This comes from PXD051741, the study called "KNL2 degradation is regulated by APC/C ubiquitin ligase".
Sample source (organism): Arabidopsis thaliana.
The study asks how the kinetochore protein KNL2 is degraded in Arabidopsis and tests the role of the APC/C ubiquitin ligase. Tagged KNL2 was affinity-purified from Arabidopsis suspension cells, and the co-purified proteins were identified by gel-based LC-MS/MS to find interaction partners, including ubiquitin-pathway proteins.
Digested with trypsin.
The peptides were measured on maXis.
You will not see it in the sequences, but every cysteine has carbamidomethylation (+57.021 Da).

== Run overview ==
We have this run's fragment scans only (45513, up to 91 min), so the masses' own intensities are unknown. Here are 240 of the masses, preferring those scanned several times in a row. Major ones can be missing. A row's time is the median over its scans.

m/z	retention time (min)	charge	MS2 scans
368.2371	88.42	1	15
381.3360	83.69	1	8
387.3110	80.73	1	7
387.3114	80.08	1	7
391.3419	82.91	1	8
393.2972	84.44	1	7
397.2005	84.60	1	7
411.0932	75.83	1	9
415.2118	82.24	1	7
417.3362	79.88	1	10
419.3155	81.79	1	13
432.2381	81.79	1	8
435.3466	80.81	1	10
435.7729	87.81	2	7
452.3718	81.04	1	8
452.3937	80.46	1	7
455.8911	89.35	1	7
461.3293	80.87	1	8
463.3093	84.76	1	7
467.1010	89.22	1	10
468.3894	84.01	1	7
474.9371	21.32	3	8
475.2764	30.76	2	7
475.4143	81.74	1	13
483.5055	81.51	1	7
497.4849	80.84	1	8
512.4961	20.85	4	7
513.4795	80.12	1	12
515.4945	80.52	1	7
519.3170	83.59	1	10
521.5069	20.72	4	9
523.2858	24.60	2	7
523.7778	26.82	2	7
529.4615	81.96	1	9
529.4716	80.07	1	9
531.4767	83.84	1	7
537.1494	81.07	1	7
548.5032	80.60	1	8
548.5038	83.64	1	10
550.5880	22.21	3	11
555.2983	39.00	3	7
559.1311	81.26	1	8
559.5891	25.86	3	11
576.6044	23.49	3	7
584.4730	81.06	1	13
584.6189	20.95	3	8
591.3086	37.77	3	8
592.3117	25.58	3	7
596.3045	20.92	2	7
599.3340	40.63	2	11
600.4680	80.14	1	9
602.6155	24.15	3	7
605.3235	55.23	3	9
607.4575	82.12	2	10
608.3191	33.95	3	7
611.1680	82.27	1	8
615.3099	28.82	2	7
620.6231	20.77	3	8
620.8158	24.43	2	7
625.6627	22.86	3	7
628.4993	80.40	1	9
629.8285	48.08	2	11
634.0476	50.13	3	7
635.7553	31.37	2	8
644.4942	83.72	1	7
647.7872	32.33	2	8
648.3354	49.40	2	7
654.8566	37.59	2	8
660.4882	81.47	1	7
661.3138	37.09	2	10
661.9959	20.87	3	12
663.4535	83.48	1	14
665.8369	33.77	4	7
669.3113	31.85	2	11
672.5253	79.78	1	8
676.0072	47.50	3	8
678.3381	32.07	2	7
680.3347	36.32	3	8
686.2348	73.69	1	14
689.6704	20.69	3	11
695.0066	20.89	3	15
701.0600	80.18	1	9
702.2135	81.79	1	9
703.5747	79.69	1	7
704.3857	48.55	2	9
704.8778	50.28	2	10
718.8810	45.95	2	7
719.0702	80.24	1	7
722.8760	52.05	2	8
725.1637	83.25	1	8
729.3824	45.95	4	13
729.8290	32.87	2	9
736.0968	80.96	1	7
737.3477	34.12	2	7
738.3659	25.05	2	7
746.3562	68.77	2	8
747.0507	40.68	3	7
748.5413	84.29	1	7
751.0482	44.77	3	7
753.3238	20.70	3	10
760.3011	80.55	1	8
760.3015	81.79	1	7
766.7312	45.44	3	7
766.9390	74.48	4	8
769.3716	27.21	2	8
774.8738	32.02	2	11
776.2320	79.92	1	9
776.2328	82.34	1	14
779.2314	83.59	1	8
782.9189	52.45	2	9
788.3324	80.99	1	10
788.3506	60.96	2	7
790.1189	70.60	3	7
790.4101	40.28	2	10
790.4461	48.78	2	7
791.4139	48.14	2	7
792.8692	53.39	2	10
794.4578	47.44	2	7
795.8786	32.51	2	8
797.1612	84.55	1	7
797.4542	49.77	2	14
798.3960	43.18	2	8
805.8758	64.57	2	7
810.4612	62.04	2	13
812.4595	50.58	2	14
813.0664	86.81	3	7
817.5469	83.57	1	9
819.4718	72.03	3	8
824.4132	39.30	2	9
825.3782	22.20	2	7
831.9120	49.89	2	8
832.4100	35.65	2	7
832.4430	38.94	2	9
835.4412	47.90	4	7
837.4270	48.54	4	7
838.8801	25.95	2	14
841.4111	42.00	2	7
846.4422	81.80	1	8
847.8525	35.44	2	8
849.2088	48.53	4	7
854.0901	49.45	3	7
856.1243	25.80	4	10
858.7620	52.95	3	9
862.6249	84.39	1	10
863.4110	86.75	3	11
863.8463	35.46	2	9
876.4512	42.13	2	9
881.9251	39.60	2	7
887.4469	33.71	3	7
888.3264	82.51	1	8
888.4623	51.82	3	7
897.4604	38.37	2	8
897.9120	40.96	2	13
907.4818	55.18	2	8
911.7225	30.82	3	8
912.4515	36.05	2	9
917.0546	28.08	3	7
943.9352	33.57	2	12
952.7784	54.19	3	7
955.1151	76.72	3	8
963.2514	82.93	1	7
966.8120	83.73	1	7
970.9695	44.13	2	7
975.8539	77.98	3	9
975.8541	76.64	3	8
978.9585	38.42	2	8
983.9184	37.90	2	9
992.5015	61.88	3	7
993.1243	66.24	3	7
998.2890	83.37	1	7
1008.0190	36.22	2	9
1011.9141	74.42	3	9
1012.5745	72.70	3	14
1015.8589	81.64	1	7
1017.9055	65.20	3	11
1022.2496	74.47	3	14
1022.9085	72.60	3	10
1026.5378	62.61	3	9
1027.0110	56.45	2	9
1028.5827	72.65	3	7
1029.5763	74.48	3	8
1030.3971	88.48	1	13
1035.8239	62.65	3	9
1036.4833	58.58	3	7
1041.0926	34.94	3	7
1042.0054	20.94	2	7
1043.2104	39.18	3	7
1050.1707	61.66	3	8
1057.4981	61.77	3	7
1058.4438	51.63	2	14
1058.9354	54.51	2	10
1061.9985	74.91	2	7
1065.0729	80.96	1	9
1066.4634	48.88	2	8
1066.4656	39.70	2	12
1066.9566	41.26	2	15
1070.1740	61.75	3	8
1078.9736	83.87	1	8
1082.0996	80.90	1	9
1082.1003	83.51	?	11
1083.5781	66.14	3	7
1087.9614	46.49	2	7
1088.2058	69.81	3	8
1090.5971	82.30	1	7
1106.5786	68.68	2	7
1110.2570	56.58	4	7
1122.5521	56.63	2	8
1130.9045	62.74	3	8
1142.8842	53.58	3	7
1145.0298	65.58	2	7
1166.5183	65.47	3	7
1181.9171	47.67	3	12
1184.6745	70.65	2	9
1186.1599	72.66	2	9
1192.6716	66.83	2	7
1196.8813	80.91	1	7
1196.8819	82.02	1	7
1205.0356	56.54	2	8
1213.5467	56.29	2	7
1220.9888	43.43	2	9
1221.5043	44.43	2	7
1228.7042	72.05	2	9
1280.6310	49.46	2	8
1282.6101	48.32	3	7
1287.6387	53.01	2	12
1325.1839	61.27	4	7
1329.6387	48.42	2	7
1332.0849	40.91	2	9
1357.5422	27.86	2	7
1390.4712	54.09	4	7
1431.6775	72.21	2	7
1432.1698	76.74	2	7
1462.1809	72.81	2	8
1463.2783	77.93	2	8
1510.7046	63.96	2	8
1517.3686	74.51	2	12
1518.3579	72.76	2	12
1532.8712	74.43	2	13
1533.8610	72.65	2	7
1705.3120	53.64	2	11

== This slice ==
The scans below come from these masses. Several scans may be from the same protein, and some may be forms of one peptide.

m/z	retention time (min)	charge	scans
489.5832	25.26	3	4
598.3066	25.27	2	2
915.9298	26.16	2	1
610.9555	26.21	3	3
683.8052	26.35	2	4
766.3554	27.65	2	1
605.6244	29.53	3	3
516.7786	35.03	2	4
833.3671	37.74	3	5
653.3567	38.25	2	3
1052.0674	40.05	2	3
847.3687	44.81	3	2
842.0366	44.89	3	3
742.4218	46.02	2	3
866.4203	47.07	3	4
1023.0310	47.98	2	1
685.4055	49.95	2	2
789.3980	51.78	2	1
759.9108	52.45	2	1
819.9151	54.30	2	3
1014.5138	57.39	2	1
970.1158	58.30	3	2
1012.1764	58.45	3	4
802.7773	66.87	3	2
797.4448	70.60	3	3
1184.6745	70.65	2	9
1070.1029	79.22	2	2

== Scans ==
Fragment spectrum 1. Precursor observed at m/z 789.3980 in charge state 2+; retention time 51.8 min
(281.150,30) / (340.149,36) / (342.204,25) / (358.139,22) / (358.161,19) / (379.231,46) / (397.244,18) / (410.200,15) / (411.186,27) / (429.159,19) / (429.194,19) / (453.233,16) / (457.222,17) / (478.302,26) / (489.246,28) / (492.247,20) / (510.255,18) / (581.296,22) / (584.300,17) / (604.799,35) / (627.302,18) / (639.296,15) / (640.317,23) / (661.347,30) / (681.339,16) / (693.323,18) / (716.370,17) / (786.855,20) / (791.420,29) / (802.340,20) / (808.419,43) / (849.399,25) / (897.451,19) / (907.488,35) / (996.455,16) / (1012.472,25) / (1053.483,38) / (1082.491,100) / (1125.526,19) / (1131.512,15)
Rank 1: EVEAVCNPIITAVY
Match probability: 90%
Alternative assignments: none in contention
Source protein: Heat shock 70 kDa protein BIP2 (BIP2, Q39043) (or a close relative)
Labelled peaks: 281.150 is y2, 340.149 is b3-H2O, 358.161 is b3, 411.186 is b4-H2O, 429.194 is b4, 453.233 is y4, 510.255 is b5-H2O, 802.340 is b7, 1012.472 is b9

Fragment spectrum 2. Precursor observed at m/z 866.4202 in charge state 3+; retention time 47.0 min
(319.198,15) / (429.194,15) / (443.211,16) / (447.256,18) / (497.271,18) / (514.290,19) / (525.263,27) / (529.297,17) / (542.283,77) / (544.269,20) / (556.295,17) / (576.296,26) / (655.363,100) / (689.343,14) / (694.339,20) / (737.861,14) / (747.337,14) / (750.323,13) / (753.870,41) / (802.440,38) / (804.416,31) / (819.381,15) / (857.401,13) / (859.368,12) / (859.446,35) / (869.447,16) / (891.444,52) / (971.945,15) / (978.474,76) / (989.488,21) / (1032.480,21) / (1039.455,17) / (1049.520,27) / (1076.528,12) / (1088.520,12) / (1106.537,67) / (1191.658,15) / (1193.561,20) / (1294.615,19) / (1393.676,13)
Rank 1: VAEELIFGESEVTSGASSDLEQATK
Match probability: 99%
Alternative assignments: none in contention
Source protein: ATP-dependent zinc metalloprotease FTSH 4, mitochondrial (FTSH4, O80983)
Labelled peaks: 319.198 is y3, 429.194 is b4, 443.211 is internal AEEL, 447.256 is y4, 514.290 is a5, 525.263 is y10 2+, 542.283 is b5, 576.296 is y5, 655.363 is b6, 802.440 is b7, 804.416 is y7, 859.446 is b8, 891.444 is y8, 971.945 is y19 2+, 978.474 is y9, 1032.480 is y10-NH3, 1049.520 is y10, 1076.528 is y21-NH3 2+, 1088.520 is y11-H2O, 1106.537 is y11, 1193.561 is y12, 1294.615 is y13, 1393.676 is y14

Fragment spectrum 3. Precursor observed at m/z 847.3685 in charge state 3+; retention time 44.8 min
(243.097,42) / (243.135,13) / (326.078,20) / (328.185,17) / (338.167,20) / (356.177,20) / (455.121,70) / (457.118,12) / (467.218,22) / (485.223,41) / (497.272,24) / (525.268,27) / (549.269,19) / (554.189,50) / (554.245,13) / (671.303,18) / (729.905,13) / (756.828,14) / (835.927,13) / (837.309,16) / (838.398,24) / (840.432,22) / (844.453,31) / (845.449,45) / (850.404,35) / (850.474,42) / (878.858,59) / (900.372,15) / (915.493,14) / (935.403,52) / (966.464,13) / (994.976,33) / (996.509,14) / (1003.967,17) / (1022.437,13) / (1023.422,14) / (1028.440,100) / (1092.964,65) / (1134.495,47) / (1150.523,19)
Rank 1: (+42.01)-EALEWLDENQNSEKEEYDEK
Match probability: 35%
Alternative assignments: none in contention
Source protein: Heat shock 70 kDa protein BIP2 (BIP2, Q39043) (or a close relative), if the peptide is right
Labelled peaks: 243.097 is b2, 243.135 is internal LE, 328.185 is a3, 338.167 is b3-H2O, 356.177 is b3, 467.218 is b4-H2O, 485.223 is b4, 554.245 is y4, 671.303 is b5, 756.828 is y12 2+, 878.858 is y14 2+, 935.403 is y15 2+, 1092.964 is y17 2+

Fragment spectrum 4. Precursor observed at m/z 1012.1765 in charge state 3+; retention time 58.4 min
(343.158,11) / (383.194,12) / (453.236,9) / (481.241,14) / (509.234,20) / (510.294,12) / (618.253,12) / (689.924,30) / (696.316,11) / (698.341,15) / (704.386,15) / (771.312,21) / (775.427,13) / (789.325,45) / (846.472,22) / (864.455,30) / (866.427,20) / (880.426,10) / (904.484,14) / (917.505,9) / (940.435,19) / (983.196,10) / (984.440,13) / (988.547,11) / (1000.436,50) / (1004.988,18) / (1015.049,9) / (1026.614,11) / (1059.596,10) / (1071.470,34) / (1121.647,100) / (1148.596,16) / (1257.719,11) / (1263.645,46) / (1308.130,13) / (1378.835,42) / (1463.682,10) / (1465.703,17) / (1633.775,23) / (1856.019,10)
Rank 1: (-17.03)-QSNPVPPSTPSSASSAAAAAAAAAAAAAAAATAATK
Match probability: 60%
Alternative assignments: none in contention
Source protein: a variant or close relative of ATP-dependent zinc metalloprotease FTSH 4, mitochondrial (FTSH4, O80983), if the peptide is right
Labelled peaks: 481.241 is a5, 509.234 is b5, 704.386 is y8, 775.427 is y9, 846.472 is y10, 917.505 is y11, 988.547 is y12, 1059.596 is y13, 1263.645 is y31 2+

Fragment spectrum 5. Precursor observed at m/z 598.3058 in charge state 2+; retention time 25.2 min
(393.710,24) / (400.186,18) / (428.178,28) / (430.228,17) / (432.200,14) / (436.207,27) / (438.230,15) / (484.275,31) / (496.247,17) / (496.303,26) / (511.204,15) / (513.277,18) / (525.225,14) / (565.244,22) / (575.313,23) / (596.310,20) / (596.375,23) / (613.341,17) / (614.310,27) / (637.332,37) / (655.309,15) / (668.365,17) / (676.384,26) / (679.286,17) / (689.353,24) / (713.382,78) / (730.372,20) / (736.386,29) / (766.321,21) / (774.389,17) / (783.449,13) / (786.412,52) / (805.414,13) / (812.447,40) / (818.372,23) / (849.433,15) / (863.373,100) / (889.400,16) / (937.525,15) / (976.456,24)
Rank 1: EEVNEVAHLR
Match probability: 45%
Alternative assignments: none in contention
Source protein: ATP-dependent zinc metalloprotease FTSH 4, mitochondrial (FTSH4, O80983), if the peptide is right
Labelled peaks: 496.303 is y4, 937.525 is y8

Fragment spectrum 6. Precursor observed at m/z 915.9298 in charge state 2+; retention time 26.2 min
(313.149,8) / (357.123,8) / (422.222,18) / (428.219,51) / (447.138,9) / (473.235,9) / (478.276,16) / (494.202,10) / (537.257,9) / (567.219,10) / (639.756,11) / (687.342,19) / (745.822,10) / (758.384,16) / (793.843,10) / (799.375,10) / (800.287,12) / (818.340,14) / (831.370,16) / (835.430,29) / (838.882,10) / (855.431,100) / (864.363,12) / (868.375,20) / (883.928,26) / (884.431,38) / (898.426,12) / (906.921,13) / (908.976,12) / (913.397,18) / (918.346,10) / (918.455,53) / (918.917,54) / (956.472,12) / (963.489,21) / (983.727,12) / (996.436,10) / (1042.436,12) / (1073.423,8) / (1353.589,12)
Rank 1: GLGLHEEVQPSM(+15.99)DSSTK
Match probability: 90%
Alternative assignments: none in contention
Source protein: ATP-dependent zinc metalloprotease FTSH 4, mitochondrial (FTSH4, O80983)
Labelled peaks: 313.149 is internal QPS, 422.222 is y4, 473.235 is b9-H2O 2+, 478.276 is b5, 537.257 is y5, 745.822 is y13 2+, 793.843 is y14-NH3 2+, 835.430 is b8, 868.375 is y8, 883.928 is precursor-CH4SO 2+, 884.431 is precursor-CH4SO 2+ 13C, 906.921 is precursor-H2O 2+, 963.489 is b9, 996.436 is y9, 1353.589 is y12

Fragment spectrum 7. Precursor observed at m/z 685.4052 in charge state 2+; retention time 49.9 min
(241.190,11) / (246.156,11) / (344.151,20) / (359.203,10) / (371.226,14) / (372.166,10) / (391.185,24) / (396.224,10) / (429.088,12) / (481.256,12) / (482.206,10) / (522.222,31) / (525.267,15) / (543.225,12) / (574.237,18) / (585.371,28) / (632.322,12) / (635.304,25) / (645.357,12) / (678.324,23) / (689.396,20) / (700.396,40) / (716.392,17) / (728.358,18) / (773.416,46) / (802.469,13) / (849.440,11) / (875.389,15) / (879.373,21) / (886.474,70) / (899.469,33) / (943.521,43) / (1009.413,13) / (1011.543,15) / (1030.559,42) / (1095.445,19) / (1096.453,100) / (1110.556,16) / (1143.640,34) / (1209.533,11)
Rank 1: LLISGIGALIEDR
Match probability: 99%
Alternative assignments: none in contention
Source protein: ATP-dependent zinc metalloprotease FTSH 4, mitochondrial (FTSH4, O80983)
Labelled peaks: 645.357 is y5, 716.392 is y6, 773.416 is y7, 943.521 is y9, 1030.559 is y10, 1143.640 is y11

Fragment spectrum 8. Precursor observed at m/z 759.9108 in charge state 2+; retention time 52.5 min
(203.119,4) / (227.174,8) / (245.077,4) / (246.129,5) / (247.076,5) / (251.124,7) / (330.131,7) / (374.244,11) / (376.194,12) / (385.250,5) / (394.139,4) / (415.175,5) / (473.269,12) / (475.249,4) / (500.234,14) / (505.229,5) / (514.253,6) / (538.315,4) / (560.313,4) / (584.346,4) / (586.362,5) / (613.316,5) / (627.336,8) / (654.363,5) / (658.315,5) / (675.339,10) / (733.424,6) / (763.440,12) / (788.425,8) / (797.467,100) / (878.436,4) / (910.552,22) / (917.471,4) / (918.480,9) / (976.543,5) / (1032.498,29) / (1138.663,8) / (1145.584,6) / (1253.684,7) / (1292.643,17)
Rank 1: IIFIDEIDAIGGSR
Match probability: 99%
Alternative assignments: none in contention
Source protein: ATP-dependent zinc metalloprotease FTSH 4, mitochondrial (FTSH4, O80983)
Labelled peaks: 227.174 is b2, 374.244 is b3, 376.194 is y4, 505.229 is internal FIDE, 560.313 is y6, 584.346 is b5-H2O, 658.315 is y7-NH3, 675.339 is y7, 788.425 is y8, 917.471 is y9, 1032.498 is y10, 1145.584 is y11, 1292.643 is y12

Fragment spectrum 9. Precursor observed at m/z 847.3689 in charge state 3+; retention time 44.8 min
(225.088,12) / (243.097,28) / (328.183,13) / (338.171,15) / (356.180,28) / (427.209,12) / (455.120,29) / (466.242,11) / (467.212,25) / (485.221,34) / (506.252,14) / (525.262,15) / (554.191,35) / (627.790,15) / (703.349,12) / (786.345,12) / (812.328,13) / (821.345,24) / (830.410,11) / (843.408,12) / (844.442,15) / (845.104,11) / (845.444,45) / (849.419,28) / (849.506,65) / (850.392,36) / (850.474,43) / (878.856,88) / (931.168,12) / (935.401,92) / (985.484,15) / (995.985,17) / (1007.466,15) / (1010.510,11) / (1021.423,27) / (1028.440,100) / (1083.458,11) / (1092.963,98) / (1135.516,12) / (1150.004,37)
Rank 1: no peptide assigned

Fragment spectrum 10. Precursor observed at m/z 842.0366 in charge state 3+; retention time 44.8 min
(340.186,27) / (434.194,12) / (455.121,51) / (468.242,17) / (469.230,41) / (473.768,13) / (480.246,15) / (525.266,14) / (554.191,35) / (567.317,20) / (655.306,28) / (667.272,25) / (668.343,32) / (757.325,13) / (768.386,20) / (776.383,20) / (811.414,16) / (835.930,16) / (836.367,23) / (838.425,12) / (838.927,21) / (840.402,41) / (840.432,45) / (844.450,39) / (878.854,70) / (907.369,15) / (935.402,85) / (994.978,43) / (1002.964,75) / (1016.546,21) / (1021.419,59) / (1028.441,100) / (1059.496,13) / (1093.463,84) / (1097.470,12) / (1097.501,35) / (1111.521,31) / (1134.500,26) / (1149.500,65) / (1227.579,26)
Rank 1: (+26.02)-EALEWLDENQNSEKEEYDEK
Match probability: 40%
Alternative assignments: none in contention
Source protein: Heat shock 70 kDa protein BIP2 (BIP2, Q39043) (or a close relative), if the peptide is right
Labelled peaks: 340.186 is b3, 469.230 is b4, 655.306 is b5, 768.386 is b6, 836.367 is precursor-NH3 3+, 878.854 is y14 2+, 935.402 is y15 2+, 1028.441 is y16 2+, 1149.500 is y18 2+

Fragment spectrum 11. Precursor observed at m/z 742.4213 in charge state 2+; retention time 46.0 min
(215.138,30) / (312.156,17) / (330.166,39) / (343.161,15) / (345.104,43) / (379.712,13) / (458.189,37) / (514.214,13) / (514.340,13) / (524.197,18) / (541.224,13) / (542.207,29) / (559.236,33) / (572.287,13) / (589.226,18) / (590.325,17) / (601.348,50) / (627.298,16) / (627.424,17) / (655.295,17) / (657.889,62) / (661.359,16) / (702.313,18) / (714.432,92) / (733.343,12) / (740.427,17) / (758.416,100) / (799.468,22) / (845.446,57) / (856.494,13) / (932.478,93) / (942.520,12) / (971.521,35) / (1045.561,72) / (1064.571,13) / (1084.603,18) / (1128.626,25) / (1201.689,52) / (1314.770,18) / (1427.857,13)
Rank 1: ELLTDLNSPLLQK
Match probability: 90%
Alternative assignments: none in contention
Source protein: ATP-dependent zinc metalloprotease FTSH 4, mitochondrial (FTSH4, O80983)
Labelled peaks: 215.138 is a2, 572.287 is b5, 799.468 is y7, 1128.626 is y10

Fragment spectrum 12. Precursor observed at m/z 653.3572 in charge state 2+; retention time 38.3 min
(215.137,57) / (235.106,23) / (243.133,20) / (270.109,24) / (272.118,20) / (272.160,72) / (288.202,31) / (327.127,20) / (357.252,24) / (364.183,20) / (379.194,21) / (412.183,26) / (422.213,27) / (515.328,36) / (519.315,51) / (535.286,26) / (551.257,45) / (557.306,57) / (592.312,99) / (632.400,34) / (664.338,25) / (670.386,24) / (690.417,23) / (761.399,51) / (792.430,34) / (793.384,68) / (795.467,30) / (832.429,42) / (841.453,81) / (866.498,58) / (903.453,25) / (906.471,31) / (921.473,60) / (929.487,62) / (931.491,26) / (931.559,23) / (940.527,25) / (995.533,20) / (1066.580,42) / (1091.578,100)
Rank 1: TLGIETVGGVMTK
Match probability: 99%
Alternative assignments: none in contention
Source protein: Heat shock 70 kDa protein BIP2 (BIP2, Q39043) (or a close relative)
Labelled peaks: 215.137 is b2, 272.160 is b3, 379.194 is y3, 535.286 is y5, 592.312 is y6, 792.430 is y8, 903.453 is y9-H2O, 921.473 is y9, 1091.578 is y11

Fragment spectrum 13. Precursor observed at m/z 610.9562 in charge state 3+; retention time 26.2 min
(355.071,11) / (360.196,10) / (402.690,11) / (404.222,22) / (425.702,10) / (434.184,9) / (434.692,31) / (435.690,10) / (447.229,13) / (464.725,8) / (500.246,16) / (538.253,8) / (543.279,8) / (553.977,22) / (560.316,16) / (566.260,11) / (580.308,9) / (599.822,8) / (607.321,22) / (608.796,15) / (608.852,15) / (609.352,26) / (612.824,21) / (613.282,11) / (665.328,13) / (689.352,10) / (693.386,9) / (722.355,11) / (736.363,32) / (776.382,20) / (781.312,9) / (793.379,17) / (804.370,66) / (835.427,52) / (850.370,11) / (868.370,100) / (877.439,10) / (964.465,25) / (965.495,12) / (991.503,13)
Rank 1: GLGLHEEVQPSM(+15.99)DSSTK
Match probability: 90%
Alternative assignments: none in contention
Source protein: ATP-dependent zinc metalloprotease FTSH 4, mitochondrial (FTSH4, O80983)
Labelled peaks: 402.690 is y8-CH4SO 2+, 434.692 is y8 2+, 607.321 is b6, 736.363 is b7, 804.370 is y8-CH4SO, 835.427 is b8, 850.370 is y8-H2O, 868.370 is y8

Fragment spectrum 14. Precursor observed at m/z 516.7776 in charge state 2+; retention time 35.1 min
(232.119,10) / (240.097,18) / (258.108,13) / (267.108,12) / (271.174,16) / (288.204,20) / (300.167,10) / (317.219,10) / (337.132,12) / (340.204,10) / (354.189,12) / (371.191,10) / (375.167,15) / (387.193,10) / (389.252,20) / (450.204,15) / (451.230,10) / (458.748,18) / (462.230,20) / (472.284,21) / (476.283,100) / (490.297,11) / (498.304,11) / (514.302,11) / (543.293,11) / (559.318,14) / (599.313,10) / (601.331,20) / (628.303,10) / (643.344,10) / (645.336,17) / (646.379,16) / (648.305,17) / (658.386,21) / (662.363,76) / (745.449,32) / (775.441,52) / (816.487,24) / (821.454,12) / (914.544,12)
Rank 1: EQLWSTIR
Match probability: 99%
Alternative assignments: none in contention
Source protein: ATP-dependent zinc metalloprotease FTSH 4, mitochondrial (FTSH4, O80983)
Labelled peaks: 240.097 is b2-H2O, 258.108 is b2, 271.174 is y2-NH3, 288.204 is y2, 371.191 is b3, 375.167 is internal WST, 389.252 is y3, 476.283 is y4, 645.336 is y5-NH3, 662.363 is y5, 775.441 is y6

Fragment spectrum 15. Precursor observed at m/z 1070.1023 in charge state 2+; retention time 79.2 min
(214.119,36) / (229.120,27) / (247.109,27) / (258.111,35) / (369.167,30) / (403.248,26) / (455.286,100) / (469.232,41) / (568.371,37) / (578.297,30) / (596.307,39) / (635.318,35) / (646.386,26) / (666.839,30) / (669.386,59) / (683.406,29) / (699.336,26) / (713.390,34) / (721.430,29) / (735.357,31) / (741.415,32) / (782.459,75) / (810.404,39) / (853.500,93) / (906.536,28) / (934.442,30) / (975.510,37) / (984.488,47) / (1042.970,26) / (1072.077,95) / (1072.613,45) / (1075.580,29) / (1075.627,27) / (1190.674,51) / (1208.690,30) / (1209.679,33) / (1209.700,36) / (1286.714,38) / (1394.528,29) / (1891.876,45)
Rank 1: DILLLDVAPLTLGIETVGGVM
Match probability: 90%
Alternative assignments: none in contention
Source protein: Heat shock 70 kDa protein BIP2 (BIP2, Q39043) (or a close relative)
Labelled peaks: 214.119 is internal VGG, 229.120 is b2, 455.286 is b4, 568.371 is b5, 683.406 is b6, 782.459 is b7, 853.500 is b8, 975.510 is y10, 1286.714 is y13

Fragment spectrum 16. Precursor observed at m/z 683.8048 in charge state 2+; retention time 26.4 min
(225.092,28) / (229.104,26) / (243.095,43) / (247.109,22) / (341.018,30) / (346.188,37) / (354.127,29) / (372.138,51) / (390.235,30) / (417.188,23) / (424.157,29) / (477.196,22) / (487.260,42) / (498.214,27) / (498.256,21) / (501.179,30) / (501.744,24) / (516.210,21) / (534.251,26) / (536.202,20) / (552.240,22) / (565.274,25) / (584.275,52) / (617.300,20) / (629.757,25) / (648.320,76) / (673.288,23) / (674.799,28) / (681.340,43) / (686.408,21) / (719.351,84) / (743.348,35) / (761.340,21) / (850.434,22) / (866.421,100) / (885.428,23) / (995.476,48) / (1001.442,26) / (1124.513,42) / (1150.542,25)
Rank 1: (+42.01)-EAEEFAEEDKK
Match probability: 85%
Alternative assignments: none in contention
Source protein: Heat shock 70 kDa protein BIP2 (BIP2, Q39043) (or a close relative)
Labelled peaks: 243.095 is b2, 354.127 is b3-H2O, 372.138 is b3, 390.235 is y3, 477.196 is internal AEEF, 501.179 is b4, 648.320 is y5, 674.799 is precursor-H2O 2+, 719.351 is y6, 866.421 is y7, 995.476 is y8, 1124.513 is y9

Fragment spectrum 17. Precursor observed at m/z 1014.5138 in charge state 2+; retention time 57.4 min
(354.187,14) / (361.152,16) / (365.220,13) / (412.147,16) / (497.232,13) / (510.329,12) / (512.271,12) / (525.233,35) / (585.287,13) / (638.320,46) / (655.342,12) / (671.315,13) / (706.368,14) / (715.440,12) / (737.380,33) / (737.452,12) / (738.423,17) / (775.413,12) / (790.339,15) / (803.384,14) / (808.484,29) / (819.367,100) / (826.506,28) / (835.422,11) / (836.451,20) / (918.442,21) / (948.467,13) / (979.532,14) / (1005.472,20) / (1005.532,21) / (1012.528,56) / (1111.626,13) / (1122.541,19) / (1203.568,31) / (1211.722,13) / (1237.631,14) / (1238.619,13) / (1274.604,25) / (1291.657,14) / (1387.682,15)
Rank 1: (-17.03)-QNEGIIVVAATNFPESLDK
Match probability: 90%
Alternative assignments: none in contention
Source protein: ATP-dependent zinc metalloprotease FTSH 4, mitochondrial (FTSH4, O80983)
Labelled peaks: 412.147 is b4, 525.233 is b5, 638.320 is b6, 737.380 is b7, 835.422 is y7, 836.451 is b8, 1291.657 is y12

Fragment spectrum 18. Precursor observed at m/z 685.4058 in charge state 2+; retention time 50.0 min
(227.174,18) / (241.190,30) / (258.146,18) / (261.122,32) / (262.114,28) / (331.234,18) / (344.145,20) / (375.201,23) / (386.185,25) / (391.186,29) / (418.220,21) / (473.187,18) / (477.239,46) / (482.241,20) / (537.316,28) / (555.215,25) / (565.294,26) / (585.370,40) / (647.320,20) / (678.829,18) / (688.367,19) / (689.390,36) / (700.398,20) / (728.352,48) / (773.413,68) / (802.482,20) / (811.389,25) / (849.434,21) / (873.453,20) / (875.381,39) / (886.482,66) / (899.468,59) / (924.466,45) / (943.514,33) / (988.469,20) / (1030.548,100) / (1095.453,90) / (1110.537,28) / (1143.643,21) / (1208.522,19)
Same precursor as scan 7 and at about the same time. The peaks in common include that scan's y7, y9, y10 and y11.
Rank 1: LLISGIGALIEDR
Match probability: 90%
Alternative assignments: none in contention
Source protein: ATP-dependent zinc metalloprotease FTSH 4, mitochondrial (FTSH4, O80983)
Labelled peaks: 227.174 is b2, 258.146 is internal ISG, 773.413 is y7, 886.482 is y8, 943.514 is y9, 1030.548 is y10, 1143.643 is y11

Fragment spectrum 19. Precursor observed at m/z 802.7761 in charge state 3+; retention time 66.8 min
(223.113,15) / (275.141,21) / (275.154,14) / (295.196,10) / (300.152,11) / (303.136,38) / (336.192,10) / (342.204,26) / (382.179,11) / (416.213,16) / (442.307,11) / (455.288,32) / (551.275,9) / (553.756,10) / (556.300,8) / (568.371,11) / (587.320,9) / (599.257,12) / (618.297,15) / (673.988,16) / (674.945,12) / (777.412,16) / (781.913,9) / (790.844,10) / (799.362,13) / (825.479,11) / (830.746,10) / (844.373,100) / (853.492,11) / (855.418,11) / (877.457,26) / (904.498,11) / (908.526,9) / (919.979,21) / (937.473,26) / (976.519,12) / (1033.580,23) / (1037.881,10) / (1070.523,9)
Rank 1: DILLLDVAPLTLGIETVGGVM(+15.99)TK plus a sodium ion in place of a proton (+21.982 Da), site not determined
Match probability: 40%
Alternative assignments: none in contention
Source protein: Heat shock 70 kDa protein BIP2 (BIP2, Q39043) (or a close relative), if the peptide is right
Labelled peaks: 342.204 is b3, 455.288 is b4, 551.275 is y5, 568.371 is b5, 777.412 is y15 2+, 853.492 is b8, 919.979 is y18 2+, 976.519 is y19 2+

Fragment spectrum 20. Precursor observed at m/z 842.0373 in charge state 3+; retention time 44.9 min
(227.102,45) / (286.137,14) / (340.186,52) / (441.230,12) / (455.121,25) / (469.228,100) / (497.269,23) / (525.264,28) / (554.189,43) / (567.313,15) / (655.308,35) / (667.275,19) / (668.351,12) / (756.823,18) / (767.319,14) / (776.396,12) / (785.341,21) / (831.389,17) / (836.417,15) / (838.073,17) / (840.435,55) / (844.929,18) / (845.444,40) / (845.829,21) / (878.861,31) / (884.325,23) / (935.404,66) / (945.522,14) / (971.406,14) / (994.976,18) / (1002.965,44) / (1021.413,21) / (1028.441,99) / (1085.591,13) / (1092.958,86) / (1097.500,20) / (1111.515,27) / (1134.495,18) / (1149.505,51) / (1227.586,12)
Rank 1: (+26.02)-EALEWLDENQNSEKEEYDEK
Match probability: 40%
Alternative assignments: none in contention
Source protein: Heat shock 70 kDa protein BIP2 (BIP2, Q39043) (or a close relative), if the peptide is right
Labelled peaks: 227.102 is b2, 340.186 is b3, 441.230 is a4, 469.228 is b4, 655.308 is b5, 756.823 is y12 2+, 878.861 is y14 2+, 935.404 is y15 2+, 1028.441 is y16 2+, 1092.958 is y17 2+, 1149.505 is y18 2+

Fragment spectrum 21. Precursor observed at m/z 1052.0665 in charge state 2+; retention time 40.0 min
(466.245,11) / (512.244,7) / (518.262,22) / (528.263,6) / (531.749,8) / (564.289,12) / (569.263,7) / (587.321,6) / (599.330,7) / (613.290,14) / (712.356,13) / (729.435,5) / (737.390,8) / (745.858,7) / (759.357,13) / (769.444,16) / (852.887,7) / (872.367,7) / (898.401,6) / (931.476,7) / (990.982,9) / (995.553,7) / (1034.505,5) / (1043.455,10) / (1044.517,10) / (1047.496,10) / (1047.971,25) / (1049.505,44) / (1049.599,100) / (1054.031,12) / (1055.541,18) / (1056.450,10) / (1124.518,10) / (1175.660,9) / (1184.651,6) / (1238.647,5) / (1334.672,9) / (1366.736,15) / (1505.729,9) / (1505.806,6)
Rank 1: LKEVEAVCNPIITAVYQR
Match probability: 90%
Alternative assignments: none in contention
Source protein: Heat shock 70 kDa protein BIP2 (BIP2, Q39043) (or a close relative)
Labelled peaks: 466.245 is y3, 599.330 is b5, 737.390 is y6, 769.444 is b7, 931.476 is y16 2+, 1334.672 is y11, 1366.736 is b12

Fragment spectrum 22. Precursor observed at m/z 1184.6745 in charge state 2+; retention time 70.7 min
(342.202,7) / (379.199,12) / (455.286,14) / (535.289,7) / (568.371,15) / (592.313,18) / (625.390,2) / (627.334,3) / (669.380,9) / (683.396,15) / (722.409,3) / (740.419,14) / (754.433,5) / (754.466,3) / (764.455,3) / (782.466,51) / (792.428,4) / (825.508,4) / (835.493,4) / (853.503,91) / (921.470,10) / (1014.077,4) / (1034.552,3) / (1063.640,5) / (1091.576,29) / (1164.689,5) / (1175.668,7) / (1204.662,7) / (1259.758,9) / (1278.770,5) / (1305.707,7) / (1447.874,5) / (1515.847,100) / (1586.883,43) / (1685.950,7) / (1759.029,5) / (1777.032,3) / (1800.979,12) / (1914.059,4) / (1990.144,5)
Against scan 15, the neutral mass is about 229.14 Da heavier. Shared peaks include scan 15's b4, b5, b6, b7 and b8. Moved by the same mass: that scan's y10 to 1204.662 (y12 here), y13 to 1515.847 (y15 here).
Rank 1: DILLLDVAPLTLGIETVGGVMTK
Match probability: 99%
Alternative assignments: none in contention
Source protein: Heat shock 70 kDa protein BIP2 (BIP2, Q39043) (or a close relative)
Labelled peaks: 342.202 is b3, 379.199 is y3, 455.286 is b4, 535.289 is y5, 568.371 is b5, 592.313 is y6, 683.396 is b6, 754.466 is a7, 764.455 is b7-H2O, 782.466 is b7, 792.428 is y8, 825.508 is a8, 835.493 is b8-H2O, 853.503 is b8, 921.470 is y9, 1014.077 is y20 2+, 1034.552 is y10, 1063.640 is b10, 1091.576 is y11, 1164.689 is b11, 1175.668 is precursor-H2O 2+, 1204.662 is y12, 1259.758 is b12-H2O, 1305.707 is y13, 1447.874 is b14, 1515.847 is y15, 1586.883 is y16, 1685.950 is y17, 1759.029 is b17-H2O, 1777.032 is b17, 1800.979 is y18, 1914.059 is y19, 1990.144 is b20

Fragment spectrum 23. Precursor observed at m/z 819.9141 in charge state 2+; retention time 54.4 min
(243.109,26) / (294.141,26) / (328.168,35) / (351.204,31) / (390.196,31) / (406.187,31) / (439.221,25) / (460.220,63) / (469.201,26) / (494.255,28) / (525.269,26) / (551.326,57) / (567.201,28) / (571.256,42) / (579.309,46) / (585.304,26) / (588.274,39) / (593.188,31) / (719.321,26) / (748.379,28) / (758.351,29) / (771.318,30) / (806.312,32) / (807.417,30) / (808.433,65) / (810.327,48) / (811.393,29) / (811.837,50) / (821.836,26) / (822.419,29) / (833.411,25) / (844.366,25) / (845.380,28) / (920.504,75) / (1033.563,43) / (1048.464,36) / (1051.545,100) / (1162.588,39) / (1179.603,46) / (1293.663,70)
Rank 1: MTLNQMLVELDGFK
Match probability: 99%
Alternative assignments: none in contention
Source protein: ATP-dependent zinc metalloprotease FTSH 4, mitochondrial (FTSH4, O80983)
Labelled peaks: 243.109 is internal NQ, 328.168 is b3-H2O, 351.204 is y3, 460.220 is b4, 571.256 is b5-NH3, 579.309 is y5, 588.274 is b5, 719.321 is b6, 807.417 is y7, 811.393 is precursor-NH3 2+, 920.504 is y8, 1051.545 is y9, 1162.588 is y10-NH3, 1179.603 is y10, 1293.663 is y11

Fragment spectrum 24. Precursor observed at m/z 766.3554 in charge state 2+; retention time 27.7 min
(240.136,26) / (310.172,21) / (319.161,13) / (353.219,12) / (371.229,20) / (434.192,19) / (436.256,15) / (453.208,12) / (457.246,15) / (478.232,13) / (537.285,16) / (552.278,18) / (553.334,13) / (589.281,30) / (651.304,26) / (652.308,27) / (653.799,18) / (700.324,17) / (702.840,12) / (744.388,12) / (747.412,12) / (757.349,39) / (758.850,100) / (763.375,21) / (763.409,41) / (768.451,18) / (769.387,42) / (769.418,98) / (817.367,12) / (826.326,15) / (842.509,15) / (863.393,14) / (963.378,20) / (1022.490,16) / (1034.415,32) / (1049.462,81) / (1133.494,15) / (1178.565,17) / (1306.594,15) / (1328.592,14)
Rank 1: EVGLVAHNYDDN(+0.98)GK
Match probability: 95%
Alternative assignments: none in contention
Source protein: ATP-dependent zinc metalloprotease FTSH 4, mitochondrial (FTSH4, O80983)
Labelled peaks: 319.161 is y3, 434.192 is y4, 652.308 is y12 2+, 757.349 is precursor-H2O 2+, 826.326 is y7, 963.378 is y8, 1034.415 is y9, 1133.494 is y10, 1328.592 is b12

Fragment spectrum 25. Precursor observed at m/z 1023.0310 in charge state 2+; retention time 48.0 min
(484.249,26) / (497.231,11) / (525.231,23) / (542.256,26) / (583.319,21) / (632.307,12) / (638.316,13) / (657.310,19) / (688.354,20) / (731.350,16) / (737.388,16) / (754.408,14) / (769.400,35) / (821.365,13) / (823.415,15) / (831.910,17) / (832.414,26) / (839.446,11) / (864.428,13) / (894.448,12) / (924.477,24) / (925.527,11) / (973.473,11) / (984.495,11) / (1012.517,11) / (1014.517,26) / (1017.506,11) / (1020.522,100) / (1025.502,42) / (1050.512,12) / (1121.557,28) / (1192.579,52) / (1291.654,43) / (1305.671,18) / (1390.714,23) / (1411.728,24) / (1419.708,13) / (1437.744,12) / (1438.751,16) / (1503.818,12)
Against scan 17, this peptide measures about 17.03 Da heavier. Shared peaks include scan 17's y12. Moved by the same mass: that scan's b5 to 542.256, b7 to 754.408.
Rank 1: QNEGIIVVAATNFPESLDK
Match probability: 90%
Alternative assignments: none in contention
Source protein: ATP-dependent zinc metalloprotease FTSH 4, mitochondrial (FTSH4, O80983)
Labelled peaks: 525.231 is b5-NH3, 542.256 is b5, 638.316 is b6-NH3, 688.354 is y6, 737.388 is b7-NH3, 754.408 is b7, 1014.517 is precursor-NH3 2+, 1050.512 is y9, 1121.557 is y10, 1192.579 is y11, 1291.654 is y12, 1390.714 is y13, 1437.744 is b14-NH3, 1438.751 is b14-NH3 13C, 1503.818 is y14

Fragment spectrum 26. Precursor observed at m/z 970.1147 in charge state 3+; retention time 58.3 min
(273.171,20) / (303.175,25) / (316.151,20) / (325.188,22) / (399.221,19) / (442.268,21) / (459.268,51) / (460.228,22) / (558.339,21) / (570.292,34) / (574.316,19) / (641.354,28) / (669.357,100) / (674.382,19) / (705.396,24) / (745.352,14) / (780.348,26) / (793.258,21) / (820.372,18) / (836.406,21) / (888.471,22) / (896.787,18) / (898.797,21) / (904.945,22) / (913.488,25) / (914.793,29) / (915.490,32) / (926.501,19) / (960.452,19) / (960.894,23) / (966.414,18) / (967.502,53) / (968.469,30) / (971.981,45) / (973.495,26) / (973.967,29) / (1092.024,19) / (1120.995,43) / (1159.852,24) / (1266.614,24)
Rank 1: AIAGEAGVPFFSCSGSEFEEMFVGVGAR
Match probability: 90%
Alternative assignments: none in contention
Source protein: ATP-dependent zinc metalloprotease FTSH 4, mitochondrial (FTSH4, O80983)
Labelled peaks: 303.175 is y3, 325.188 is internal AGVP, 459.268 is y5, 558.339 is y6, 570.292 is b7, 669.357 is b8, 705.396 is y7, 913.488 is b10

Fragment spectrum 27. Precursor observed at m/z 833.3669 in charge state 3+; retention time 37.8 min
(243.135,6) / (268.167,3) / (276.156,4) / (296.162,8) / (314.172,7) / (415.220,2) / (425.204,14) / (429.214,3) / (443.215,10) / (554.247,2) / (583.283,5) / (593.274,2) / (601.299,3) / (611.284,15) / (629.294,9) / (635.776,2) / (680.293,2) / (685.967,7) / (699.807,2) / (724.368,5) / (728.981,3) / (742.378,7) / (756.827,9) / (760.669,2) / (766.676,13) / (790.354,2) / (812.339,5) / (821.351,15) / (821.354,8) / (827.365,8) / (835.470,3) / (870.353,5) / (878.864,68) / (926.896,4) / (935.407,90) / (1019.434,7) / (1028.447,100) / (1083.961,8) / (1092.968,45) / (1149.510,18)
Rank 1: EALEWLDENQNSEKEEYDEK
Match probability: 99%
Alternative assignments: none in contention
Source protein: Heat shock 70 kDa protein BIP2 (BIP2, Q39043) (or a close relative)
Labelled peaks: 243.135 is internal LE, 276.156 is y2, 296.162 is b3-H2O, 314.172 is b3, 415.220 is a4, 425.204 is b4-H2O, 429.214 is internal LEW, 443.215 is b4, 554.247 is y4, 601.299 is a5, 611.284 is b5-H2O, 629.294 is b5, 635.776 is y10 2+, 699.807 is y11 2+, 724.368 is b6-H2O, 728.981 is y17 3+, 742.378 is b6, 756.827 is y12 2+, 766.676 is y18 3+, 790.354 is y19 3+, 812.339 is y6, 821.351 is y13 2+, 827.365 is precursor-H2O 3+, 870.353 is y14-NH3 2+, 878.864 is y14 2+, 926.896 is y15-NH3 2+, 935.407 is y15 2+, 1019.434 is y16-H2O 2+, 1028.447 is y16 2+, 1083.961 is y17-H2O 2+, 1092.968 is y17 2+, 1149.510 is y18 2+

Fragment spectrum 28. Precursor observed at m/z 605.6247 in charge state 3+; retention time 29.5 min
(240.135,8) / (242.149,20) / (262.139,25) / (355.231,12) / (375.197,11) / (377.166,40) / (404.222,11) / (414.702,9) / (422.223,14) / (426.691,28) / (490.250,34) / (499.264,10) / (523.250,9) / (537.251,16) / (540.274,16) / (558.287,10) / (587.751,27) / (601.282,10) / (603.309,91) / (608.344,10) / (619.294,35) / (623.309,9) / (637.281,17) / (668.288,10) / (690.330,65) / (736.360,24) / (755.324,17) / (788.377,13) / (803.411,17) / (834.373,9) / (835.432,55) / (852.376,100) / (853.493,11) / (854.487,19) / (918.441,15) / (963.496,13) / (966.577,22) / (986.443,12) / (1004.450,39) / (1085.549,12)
Compared with scan 6, the neutral mass is about 15.99 Da lighter. Recurring here: scan 6's b8, b9, y4 and y5. Shifted by that mass: that scan's y8 to 852.376.
Rank 1: GLGLHEEVQPSMDSSTK
Match probability: 90%
Alternative assignments: none in contention
Source protein: ATP-dependent zinc metalloprotease FTSH 4, mitochondrial (FTSH4, O80983)
Labelled peaks: 422.223 is y4, 426.691 is y8 2+, 537.251 is y5, 668.288 is y6, 736.360 is b7, 755.324 is y7, 834.373 is y8-H2O, 835.432 is b8, 852.376 is y8, 963.496 is b9

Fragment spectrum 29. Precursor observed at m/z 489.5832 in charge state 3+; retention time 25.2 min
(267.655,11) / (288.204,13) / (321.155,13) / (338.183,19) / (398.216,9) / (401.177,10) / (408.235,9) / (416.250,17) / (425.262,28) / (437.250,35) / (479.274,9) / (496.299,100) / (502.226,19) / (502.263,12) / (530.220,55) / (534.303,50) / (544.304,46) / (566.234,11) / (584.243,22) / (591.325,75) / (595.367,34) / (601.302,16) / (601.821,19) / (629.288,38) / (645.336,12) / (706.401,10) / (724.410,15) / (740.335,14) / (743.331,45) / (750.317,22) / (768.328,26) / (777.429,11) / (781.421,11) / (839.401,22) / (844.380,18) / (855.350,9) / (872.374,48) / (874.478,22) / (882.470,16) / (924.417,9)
Rank 1: DREEVNEVAHLR
Match probability: 99%
Alternative assignments: none in contention
Source protein: ATP-dependent zinc metalloprotease FTSH 4, mitochondrial (FTSH4, O80983)
Labelled peaks: 288.204 is y2, 401.177 is b3, 408.235 is y3-NH3, 425.262 is y3, 479.274 is y4-NH3, 496.299 is y4, 502.226 is a4, 530.220 is b4, 595.367 is y5, 629.288 is b5, 706.401 is y6-H2O, 724.410 is y6, 743.331 is b6, 844.380 is a7, 855.350 is b7-NH3, 872.374 is b7

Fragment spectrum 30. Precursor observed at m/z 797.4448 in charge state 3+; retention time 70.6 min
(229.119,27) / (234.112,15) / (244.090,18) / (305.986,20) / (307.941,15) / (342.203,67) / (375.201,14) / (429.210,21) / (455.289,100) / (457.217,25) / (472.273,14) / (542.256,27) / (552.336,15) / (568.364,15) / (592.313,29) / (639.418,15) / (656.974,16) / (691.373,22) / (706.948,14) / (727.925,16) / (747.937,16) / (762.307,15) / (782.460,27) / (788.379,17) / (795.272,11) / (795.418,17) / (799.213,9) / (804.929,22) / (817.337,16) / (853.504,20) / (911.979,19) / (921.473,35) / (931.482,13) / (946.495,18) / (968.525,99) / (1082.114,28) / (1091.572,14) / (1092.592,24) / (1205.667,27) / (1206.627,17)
Rank 1: none found

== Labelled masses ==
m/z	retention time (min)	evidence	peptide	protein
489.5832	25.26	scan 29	DREEVNEVAHLR	FTSH4
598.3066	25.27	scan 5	EEVNEVAHLR (only a guess)	FTSH4, if the peptide is right
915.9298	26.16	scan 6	GLGLHEEVQPSM(+15.99)DSSTK	FTSH4
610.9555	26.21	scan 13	GLGLHEEVQPSM(+15.99)DSSTK	FTSH4
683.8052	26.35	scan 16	(+42.01)-EAEEFAEEDKK	BIP2 (or a close relative)
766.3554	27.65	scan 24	EVGLVAHNYDDN(+0.98)GK	FTSH4
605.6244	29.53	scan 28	GLGLHEEVQPSMDSSTK	FTSH4
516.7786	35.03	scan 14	EQLWSTIR	FTSH4
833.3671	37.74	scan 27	EALEWLDENQNSEKEEYDEK	BIP2 (or a close relative)
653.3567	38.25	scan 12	TLGIETVGGVMTK	BIP2 (or a close relative)
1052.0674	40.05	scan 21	LKEVEAVCNPIITAVYQR	BIP2 (or a close relative)
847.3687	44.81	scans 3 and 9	(+42.01)-EALEWLDENQNSEKEEYDEK (only a guess)	BIP2 (or a close relative), if the peptide is right
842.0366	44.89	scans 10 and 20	(+26.02)-EALEWLDENQNSEKEEYDEK (only a guess)	BIP2 (or a close relative), if the peptide is right
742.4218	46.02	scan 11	ELLTDLNSPLLQK	FTSH4
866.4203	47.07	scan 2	VAEELIFGESEVTSGASSDLEQATK	FTSH4
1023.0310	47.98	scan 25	QNEGIIVVAATNFPESLDK	FTSH4
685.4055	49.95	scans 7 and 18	LLISGIGALIEDR	FTSH4
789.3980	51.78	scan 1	EVEAVCNPIITAVY	BIP2 (or a close relative)
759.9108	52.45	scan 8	IIFIDEIDAIGGSR	FTSH4
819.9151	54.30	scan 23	MTLNQMLVELDGFK	FTSH4
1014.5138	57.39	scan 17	(-17.03)-QNEGIIVVAATNFPESLDK	FTSH4
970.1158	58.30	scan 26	AIAGEAGVPFFSCSGSEFEEMFVGVGAR	FTSH4
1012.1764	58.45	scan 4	(-17.03)-QSNPVPPSTPSSASSAAAAAAAAAAAAAAAATAATK (uncertain)	a variant or close relative of FTSH4, if the peptide is right
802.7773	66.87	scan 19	DILLLDVAPLTLGIETVGGVM(+15.99)TK, carrying a sodium ion in place of a proton (+21.982 Da) at an undetermined site (only a guess)	BIP2 (or a close relative), if the peptide is right
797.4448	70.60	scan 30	unlabelled	-
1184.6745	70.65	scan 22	DILLLDVAPLTLGIETVGGVMTK	BIP2 (or a close relative)
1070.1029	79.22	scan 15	DILLLDVAPLTLGIETVGGVM	BIP2 (or a close relative)

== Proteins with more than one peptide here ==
- Scans 1, 12, 15, 16, 21, 22 and 27: 7 peptides of Heat shock 70 kDa protein BIP2 (BIP2, Q39043). These scans cover residues 421-443, 552-562 and 608-645 of its 668 residues. Each could also come from a close relative. Scans 3, 10, 19 and 20 may belong here too.
- Scans 2, 6, 7, 8, 11, 13, 14, 17, 18, 23, 24, 25, 26, 28 and 29: 11 peptides of ATP-dependent zinc metalloprotease FTSH 4, mitochondrial (FTSH4, O80983). These scans cover residues 66-77, 178-185, 192-204, 209-225, 279-306, 322-335, 345-377, 546-570, 584-597 and 653-665 of its 717 residues. Scans 4 and 5 may belong here too.